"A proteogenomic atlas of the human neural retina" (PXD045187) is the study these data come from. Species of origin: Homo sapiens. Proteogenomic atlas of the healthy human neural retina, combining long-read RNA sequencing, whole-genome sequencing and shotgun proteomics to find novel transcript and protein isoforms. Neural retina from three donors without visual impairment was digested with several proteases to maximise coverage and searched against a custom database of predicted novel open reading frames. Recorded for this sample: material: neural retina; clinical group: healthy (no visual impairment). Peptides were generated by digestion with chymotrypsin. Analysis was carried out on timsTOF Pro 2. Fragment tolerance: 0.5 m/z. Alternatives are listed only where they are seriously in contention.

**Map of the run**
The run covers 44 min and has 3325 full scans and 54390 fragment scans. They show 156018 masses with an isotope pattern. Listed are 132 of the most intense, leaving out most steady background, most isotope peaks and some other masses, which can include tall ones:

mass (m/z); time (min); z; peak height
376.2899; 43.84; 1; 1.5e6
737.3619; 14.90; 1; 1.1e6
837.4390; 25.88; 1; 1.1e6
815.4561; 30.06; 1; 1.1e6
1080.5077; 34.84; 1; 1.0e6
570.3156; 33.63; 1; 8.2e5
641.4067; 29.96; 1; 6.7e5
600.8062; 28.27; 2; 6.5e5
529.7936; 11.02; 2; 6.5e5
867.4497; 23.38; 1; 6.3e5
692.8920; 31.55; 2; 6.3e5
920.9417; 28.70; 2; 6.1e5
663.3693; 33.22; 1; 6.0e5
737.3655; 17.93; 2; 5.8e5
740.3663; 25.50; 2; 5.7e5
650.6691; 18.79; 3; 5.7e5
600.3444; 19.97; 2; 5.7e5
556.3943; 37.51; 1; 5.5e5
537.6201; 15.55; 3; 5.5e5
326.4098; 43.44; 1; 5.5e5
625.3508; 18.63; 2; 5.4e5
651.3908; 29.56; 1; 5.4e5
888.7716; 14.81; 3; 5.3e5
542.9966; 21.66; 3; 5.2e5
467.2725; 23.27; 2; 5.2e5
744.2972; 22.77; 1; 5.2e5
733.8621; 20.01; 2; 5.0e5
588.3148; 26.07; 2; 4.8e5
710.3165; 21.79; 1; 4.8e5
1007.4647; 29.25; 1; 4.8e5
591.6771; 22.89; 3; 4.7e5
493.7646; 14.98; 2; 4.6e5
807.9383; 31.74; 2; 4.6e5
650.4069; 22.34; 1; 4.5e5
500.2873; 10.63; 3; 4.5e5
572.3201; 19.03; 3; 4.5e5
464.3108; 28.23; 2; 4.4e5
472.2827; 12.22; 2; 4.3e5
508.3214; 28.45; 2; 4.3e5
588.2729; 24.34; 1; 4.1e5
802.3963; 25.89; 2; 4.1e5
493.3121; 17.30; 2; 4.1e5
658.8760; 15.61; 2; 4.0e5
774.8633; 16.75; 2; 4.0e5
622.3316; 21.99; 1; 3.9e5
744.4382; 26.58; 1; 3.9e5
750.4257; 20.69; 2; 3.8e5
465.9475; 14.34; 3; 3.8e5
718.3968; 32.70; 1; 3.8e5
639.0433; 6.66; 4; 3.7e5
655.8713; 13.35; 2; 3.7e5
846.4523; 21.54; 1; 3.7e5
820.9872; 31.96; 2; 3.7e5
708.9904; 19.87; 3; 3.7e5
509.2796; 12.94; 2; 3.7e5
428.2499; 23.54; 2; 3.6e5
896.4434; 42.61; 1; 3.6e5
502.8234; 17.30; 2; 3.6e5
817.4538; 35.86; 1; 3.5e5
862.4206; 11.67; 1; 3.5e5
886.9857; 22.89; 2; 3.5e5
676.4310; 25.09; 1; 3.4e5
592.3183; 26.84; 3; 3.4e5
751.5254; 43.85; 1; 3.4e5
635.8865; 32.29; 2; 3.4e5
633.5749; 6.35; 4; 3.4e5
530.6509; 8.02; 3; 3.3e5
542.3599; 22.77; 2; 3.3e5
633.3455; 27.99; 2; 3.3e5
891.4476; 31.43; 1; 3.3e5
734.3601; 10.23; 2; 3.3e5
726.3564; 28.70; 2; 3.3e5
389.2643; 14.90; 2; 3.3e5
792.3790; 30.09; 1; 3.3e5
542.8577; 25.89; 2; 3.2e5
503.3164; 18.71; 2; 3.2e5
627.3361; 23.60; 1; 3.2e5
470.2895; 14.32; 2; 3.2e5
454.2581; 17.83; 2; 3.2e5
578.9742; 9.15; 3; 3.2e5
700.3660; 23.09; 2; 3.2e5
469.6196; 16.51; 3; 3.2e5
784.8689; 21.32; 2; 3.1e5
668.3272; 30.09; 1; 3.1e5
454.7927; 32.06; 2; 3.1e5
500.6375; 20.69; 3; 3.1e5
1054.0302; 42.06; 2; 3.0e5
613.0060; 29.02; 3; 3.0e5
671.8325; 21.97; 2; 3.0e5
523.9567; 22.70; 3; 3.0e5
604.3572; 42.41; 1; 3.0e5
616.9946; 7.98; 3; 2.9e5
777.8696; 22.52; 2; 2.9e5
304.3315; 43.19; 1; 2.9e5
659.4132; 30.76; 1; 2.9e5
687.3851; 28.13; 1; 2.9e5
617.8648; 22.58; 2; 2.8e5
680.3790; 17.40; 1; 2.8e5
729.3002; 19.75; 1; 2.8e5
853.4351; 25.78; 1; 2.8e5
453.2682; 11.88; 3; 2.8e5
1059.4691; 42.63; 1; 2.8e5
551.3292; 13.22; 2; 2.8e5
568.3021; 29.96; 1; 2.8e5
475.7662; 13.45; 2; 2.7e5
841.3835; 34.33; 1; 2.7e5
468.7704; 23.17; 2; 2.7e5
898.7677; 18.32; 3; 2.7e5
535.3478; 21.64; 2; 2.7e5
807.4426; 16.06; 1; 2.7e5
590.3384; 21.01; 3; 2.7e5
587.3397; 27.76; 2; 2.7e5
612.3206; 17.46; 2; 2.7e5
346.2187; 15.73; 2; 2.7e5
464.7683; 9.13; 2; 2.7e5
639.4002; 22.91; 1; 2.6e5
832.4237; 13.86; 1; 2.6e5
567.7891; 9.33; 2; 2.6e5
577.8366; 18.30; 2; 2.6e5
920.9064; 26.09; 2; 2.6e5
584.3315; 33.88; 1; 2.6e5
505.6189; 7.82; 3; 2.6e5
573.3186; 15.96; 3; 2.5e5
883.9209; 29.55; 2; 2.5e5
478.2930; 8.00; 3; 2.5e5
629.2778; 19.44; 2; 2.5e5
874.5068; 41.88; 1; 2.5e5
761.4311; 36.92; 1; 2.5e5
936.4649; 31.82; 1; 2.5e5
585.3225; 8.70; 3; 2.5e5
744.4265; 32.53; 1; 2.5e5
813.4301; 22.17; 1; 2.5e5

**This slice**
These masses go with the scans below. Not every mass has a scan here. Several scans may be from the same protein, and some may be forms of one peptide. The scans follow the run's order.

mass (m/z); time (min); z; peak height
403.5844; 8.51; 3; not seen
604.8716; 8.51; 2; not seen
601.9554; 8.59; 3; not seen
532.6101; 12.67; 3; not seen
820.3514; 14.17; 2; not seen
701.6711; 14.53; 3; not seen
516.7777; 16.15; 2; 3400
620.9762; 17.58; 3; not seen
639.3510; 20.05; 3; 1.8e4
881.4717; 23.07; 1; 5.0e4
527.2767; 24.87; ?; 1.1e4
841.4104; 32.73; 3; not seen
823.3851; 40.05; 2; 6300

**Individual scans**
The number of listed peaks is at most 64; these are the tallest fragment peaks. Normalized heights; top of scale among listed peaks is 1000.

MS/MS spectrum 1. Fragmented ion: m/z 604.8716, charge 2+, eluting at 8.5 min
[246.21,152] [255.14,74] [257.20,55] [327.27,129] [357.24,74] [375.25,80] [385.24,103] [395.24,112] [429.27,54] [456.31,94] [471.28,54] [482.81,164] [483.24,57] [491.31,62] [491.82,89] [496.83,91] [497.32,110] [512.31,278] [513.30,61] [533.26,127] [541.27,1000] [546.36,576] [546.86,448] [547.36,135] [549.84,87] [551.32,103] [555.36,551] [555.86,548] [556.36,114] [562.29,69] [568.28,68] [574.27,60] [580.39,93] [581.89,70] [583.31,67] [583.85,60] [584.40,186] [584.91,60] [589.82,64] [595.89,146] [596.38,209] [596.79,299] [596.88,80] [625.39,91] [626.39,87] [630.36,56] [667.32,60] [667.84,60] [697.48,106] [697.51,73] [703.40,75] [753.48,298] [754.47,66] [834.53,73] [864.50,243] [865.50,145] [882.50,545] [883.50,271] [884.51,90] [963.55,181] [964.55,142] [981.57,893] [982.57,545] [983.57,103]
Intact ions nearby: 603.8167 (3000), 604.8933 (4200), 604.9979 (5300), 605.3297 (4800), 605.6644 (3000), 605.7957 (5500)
Putative IDs: {"VKVEKIHEKV": "almost certain"}
Marked peaks: {"y2": 246.21, "y3": 375.25, "y4": 512.31, "y5": 625.39, "y6": 753.48, "y7": 882.50, "y8": 981.57, "y8^2": 491.31, "y9^2": 555.36, "b3": 327.27, "b4": 456.31, "b5": 584.40, "b6": 697.48, "b7": 834.53, "b8": 963.55, "y3-H2O": 357.24, "y7-H2O": 864.50, "b9^2 or y9-H2O^2": 546.36, "p-H2O^2": 595.89, "y4 13C": 513.30, "y6 13C": 754.47, "y7 13C": 883.50, "y8 13C": 982.57}

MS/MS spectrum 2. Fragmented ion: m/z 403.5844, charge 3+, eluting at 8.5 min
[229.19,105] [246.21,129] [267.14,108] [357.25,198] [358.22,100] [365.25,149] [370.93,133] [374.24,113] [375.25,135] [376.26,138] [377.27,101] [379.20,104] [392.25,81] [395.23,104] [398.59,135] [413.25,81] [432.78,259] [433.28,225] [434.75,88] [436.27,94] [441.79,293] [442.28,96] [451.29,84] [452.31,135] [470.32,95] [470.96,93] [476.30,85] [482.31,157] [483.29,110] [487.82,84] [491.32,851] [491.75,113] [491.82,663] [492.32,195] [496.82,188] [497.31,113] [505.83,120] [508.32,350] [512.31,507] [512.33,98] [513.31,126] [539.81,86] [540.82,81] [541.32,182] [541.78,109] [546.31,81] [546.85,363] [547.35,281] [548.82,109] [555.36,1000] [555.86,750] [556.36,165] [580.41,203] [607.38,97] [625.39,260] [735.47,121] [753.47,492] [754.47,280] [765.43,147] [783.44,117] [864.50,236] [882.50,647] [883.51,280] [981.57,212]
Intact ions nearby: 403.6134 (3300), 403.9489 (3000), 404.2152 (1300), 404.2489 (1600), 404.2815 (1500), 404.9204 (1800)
Same neutral mass as scan 1, in a different charge state and at about the same time. Recurring here: that scan's y3, y4, y5, y6, y7, y8, y8^2 and y9^2.
Putative IDs: {"VKVEKIHEKV": "almost certain"}
Marked peaks: {"y2": 246.21, "y3": 375.25, "y4": 512.31, "y5": 625.39, "y6": 753.47, "y7": 882.50, "y7^2": 441.79, "y8": 981.57, "y8^2": 491.32, "y9^2": 555.36, "y3-H2O": 357.25, "b8^2 or y8-H2O^2": 482.31, "b9^2 or y9-H2O^2": 546.31, "y6 13C": 754.47, "y7 13C": 883.51}

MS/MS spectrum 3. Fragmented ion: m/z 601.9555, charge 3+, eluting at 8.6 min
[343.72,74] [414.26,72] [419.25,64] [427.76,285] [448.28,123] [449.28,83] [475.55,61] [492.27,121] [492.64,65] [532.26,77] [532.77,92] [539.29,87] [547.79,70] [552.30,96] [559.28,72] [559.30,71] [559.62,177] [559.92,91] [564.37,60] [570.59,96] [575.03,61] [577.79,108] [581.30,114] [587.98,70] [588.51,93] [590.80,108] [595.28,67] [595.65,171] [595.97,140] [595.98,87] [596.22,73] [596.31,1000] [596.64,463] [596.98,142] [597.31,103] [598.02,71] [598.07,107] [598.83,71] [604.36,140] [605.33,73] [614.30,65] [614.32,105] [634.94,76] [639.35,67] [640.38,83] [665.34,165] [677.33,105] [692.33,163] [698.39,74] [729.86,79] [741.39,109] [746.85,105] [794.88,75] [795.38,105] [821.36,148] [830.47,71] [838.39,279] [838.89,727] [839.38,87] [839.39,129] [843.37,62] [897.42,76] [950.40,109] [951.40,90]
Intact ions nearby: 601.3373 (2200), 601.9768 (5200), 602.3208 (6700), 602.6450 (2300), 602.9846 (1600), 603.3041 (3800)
Putative IDs: {"KSMEKHIEEDEVRSS": "almost certain"}
Marked peaks: {"y4": 448.28, "y6": 692.33, "y7": 821.36, "y8": 950.40, "y9^2": 532.26, "y13^2": 794.88, "y14^2": 838.39, "y14^3": 559.62, "b5": 604.36, "b6": 741.39, "b7^2": 427.76, "b8^2": 492.27, "b10^2": 614.32, "b9-H2O^2": 547.79, "p-H2O^3": 596.31}

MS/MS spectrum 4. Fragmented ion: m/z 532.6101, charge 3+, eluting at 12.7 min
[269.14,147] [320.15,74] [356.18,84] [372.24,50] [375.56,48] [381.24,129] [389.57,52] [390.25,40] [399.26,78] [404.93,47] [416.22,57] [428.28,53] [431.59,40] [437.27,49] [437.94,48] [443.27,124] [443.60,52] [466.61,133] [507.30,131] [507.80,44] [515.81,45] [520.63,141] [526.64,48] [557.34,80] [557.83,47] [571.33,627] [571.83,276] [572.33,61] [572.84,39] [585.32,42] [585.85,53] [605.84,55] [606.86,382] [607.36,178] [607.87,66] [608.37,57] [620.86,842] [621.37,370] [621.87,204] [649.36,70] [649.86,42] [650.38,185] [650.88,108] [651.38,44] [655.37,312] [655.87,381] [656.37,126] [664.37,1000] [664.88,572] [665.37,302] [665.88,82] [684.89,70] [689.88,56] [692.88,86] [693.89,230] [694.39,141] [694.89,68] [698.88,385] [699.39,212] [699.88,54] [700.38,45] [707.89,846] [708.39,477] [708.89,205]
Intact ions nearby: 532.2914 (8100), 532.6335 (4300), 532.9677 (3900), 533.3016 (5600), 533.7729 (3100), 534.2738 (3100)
Putative IDs: {"SGRDKRLAEQVSSY": "almost certain"}
Marked peaks: {"y2": 269.14, "y3": 356.18, "b4": 416.22, "b9^2": 507.30, "b10^2": 571.33, "b11^2": 620.86, "b12^2": 664.37, "b13^2": 707.89, "y6-H2O": 694.39}

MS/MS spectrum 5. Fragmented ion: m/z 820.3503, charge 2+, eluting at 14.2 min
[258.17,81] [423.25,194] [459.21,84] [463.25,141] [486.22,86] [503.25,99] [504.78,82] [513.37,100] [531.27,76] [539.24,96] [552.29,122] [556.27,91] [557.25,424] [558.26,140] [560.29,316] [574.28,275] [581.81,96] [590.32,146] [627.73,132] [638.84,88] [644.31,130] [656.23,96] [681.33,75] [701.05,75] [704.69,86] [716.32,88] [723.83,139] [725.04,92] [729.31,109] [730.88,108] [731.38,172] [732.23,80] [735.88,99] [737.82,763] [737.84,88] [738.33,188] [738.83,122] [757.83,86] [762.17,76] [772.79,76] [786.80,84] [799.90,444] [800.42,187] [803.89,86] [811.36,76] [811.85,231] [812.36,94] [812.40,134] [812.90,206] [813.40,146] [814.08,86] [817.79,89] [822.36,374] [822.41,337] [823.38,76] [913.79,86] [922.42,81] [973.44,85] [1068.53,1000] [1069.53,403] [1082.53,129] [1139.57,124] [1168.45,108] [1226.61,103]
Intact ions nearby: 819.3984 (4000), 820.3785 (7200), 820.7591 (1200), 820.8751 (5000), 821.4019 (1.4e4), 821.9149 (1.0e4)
Putative IDs: {"KEDVGDEGEEEKEF": "almost certain"}
Marked peaks: {"y3": 423.25, "y4": 552.29, "y5": 681.33, "y9^2": 556.27, "y10": 1168.45, "b2": 258.17, "b6": 644.31, "b13^2": 737.82, "b8-H2O": 812.36, "b8-NH3": 813.40, "p-H2O^2": 811.36}

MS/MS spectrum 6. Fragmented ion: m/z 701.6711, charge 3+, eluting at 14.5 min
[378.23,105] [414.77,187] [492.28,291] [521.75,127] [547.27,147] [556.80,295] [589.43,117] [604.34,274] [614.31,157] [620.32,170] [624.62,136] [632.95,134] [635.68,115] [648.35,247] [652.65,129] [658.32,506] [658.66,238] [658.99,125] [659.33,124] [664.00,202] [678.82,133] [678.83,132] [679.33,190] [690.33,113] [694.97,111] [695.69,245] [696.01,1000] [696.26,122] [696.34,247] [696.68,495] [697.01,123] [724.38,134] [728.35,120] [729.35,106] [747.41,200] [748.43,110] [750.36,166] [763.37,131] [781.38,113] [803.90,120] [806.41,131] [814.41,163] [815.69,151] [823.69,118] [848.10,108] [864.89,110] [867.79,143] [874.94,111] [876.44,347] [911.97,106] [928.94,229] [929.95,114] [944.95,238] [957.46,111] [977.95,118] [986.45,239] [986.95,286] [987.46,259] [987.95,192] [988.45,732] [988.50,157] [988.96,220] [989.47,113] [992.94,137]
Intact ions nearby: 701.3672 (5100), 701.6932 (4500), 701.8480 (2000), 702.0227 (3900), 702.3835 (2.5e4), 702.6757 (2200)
Relative to scan 3, this peptide measures about 299.15 Da heavier. Recurring here: that scan's b5 and b10^2. Shifted by that mass, divided by the ion's charge: scan 3's y4 to 747.41 (y7 here), y14^2 to 988.45 (y17^2 here).
Putative IDs: {"KSMEKHIEEDEVRSSADL": "almost certain"}
Marked peaks: {"y5": 492.28, "y6": 648.35, "y7": 747.41, "y8": 876.44, "y13^2": 750.36, "y14^2": 814.41, "y17^2": 988.45, "b5": 604.34, "b9^2": 556.80, "b10^2": 614.31, "b11^2": 678.82, "b12^2": 728.35, "b13^2": 806.41, "b16^2": 928.94, "b17^2": 986.45, "b17^3": 658.32, "b6-NH3": 724.38, "p-H2O^3": 696.01, "y7 13C": 748.43}

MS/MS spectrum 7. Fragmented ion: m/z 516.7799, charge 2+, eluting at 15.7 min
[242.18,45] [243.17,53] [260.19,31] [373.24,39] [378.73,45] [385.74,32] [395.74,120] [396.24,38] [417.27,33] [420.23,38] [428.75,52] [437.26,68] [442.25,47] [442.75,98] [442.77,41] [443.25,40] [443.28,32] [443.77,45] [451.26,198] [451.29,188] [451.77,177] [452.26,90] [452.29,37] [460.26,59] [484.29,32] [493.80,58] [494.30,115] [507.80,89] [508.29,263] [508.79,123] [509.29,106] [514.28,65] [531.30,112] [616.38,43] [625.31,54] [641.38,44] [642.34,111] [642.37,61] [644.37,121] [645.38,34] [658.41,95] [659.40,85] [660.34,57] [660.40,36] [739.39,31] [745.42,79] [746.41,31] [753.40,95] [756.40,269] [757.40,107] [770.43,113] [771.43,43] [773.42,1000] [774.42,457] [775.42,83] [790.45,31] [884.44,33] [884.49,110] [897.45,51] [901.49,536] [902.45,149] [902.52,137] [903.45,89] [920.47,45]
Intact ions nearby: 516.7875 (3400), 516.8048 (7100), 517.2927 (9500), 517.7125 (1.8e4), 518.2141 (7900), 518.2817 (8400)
Putative IDs: {"MKDRLEQL": "almost certain"}
Marked peaks: {"y5": 658.41, "y6": 773.42, "y7": 901.49, "b4": 531.30, "b5": 644.37, "y4-H2O": 484.29, "y5-NH3": 641.38, "b4-NH3": 514.28, "a5": 616.38, "a6": 745.42, "y7^2 or b7^2": 451.26, "b6-NH3 or y6-NH3": 756.40, "b7-NH3 or y7-NH3": 884.49, "p-H2O^2": 507.80, "b5 13C": 645.38, "y6 13C": 774.42, "y7 13C": 902.45}

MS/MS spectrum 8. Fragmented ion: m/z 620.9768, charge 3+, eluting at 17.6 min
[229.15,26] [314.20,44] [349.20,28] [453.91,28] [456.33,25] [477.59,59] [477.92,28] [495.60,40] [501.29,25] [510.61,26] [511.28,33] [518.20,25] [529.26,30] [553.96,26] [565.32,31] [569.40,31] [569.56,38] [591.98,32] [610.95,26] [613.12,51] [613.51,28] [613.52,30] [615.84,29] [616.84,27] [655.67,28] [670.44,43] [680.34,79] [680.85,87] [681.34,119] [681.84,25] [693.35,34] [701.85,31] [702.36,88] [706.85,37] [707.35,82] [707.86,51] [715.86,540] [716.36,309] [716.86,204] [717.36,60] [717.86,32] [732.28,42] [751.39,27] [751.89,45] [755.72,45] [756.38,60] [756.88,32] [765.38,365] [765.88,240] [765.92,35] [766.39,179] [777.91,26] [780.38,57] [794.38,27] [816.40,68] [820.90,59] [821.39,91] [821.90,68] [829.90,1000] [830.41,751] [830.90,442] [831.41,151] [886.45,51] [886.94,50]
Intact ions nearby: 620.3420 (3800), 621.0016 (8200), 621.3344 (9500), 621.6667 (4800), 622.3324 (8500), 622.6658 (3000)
Putative IDs: {"KAKQLTQDDDTDAVEIA": "almost certain"}
Marked peaks: {"b4": 456.33, "b5": 569.40, "b6": 670.44, "b13^2": 715.86, "b14^2": 765.38, "b15^2": 829.90, "y3-H2O": 314.20}

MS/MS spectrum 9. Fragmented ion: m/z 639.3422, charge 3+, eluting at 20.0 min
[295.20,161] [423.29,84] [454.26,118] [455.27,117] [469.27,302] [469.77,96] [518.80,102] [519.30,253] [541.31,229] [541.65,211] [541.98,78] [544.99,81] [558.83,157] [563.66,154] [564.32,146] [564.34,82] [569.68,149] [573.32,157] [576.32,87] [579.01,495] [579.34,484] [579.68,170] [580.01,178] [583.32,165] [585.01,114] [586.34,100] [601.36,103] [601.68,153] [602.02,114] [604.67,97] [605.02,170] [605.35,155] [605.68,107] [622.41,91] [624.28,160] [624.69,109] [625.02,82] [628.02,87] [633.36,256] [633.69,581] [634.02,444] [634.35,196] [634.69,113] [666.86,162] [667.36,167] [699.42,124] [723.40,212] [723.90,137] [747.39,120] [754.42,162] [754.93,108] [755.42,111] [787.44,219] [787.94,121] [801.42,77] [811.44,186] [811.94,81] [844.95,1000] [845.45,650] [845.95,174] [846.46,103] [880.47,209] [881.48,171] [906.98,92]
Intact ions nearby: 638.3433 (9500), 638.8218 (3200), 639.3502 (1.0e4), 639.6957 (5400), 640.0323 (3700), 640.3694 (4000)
Putative IDs: {"NIDKISEHVEEAKKLY": "almost certain"}
Marked peaks: {"y2": 295.20, "y3": 423.29, "y5": 622.41, "y7": 880.47, "y9^2": 558.83, "y11^2": 666.86, "y12^2": 723.40, "y13^2": 787.44, "y14^2": 844.95, "b8^2": 469.27, "b9^2": 518.80, "b10^2": 583.32, "b13^2": 747.39, "b14^2": 811.44, "b15^3": 579.01, "b4-NH3": 454.26, "p-H2O^3": 633.69}

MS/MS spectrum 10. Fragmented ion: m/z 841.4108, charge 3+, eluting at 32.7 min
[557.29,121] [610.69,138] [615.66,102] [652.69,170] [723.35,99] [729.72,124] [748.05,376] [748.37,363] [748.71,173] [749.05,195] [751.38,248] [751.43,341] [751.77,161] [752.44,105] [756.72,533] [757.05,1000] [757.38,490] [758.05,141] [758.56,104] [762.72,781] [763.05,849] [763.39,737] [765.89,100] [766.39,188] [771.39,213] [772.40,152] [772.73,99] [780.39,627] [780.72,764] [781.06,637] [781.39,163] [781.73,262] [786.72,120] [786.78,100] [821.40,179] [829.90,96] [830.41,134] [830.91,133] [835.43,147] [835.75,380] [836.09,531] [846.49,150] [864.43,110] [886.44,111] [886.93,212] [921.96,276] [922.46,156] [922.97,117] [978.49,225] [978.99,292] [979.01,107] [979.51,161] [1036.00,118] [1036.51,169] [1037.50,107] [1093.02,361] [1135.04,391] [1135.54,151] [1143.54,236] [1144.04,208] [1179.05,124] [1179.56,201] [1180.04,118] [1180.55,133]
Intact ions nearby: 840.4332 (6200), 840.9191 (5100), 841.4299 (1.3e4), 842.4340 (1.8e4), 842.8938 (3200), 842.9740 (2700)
Putative IDs: {"KAKQLTQDDDTDAVEIAIDNTAF": "highly likely"}
Marked peaks: {"y7": 751.43, "y8": 864.43, "b15^2": 829.90, "b16^2": 886.44, "b17^2": 921.96, "b18^2": 978.49, "b19^2": 1036.00, "b20^2": 1093.02, "b21^3": 763.05, "b22^2": 1179.05, "y8-H2O": 846.49, "b10 or b21^2": 1143.54, "p-H2O^3": 835.75}

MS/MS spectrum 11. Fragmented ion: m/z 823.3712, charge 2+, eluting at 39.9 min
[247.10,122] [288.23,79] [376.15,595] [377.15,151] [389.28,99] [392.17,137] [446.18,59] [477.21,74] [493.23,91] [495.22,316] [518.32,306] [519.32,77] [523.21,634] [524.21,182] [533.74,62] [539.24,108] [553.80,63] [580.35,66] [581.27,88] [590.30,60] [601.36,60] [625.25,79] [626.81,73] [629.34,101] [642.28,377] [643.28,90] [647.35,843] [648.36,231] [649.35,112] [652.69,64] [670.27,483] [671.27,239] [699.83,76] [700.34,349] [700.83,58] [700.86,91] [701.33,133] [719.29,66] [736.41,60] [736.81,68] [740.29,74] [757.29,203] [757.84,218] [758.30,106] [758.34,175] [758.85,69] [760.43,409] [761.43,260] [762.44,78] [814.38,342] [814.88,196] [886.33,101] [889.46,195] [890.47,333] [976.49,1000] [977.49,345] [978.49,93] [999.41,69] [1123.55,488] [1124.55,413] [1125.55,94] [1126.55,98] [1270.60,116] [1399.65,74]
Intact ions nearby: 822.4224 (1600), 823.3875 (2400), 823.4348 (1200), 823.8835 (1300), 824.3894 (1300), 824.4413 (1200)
Putative IDs: {"MDEFFSEIEETRL": "almost certain"}
Marked peaks: {"y2": 288.23, "y3": 389.28, "y4": 518.32, "y5": 647.35, "y6": 760.43, "y7": 889.46, "y8": 976.49, "y9": 1123.55, "y10": 1270.60, "y11": 1399.65, "y11^2": 700.34, "b2": 247.10, "b3": 376.15, "b4": 523.21, "b5": 670.27, "b6": 757.29, "b7": 886.33, "b8": 999.41, "y5-H2O": 629.34, "y10-H2O^2": 626.81, "b6-NH3": 740.29, "a4": 495.22, "a5": 642.28, "y12^2 or b12^2": 757.84, "p-H2O^2": 814.38, "b3 13C": 377.15, "y4 13C": 519.32, "b4 13C": 524.21, "y5 13C": 648.36, "b5 13C": 671.27, "y6 13C": 761.43, "y8 13C": 977.49, "y9 13C": 1124.55}

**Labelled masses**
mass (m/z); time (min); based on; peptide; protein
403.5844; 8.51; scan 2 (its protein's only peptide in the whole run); VKVEKIHEKV; CKAP4 (rests on one peptide)
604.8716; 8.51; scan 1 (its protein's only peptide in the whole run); VKVEKIHEKV; CKAP4 (rests on one peptide)
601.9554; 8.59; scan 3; KSMEKHIEEDEVRSS; STX3
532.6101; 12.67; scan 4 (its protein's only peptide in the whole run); SGRDKRLAEQVSSY; GPALPP1 (rests on one peptide)
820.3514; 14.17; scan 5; KEDVGDEGEEEKEF; DYNC1H1
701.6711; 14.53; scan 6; KSMEKHIEEDEVRSSADL; STX3
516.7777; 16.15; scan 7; MKDRLEQL; STX3
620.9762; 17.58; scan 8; KAKQLTQDDDTDAVEIA; STX3
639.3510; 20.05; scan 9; NIDKISEHVEEAKKLY; STX3
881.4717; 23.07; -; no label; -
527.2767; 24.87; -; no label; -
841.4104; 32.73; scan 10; KAKQLTQDDDTDAVEIAIDNTAF; STX3
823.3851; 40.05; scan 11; MDEFFSEIEETRL; STX3

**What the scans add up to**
- Scans 3, 6, 7, 8, 9, 10 and 11: 7 peptides of Syntaxin-3 (STX3, Q13277). These scans cover residues 1-60 and 96-113 of its 289 residues.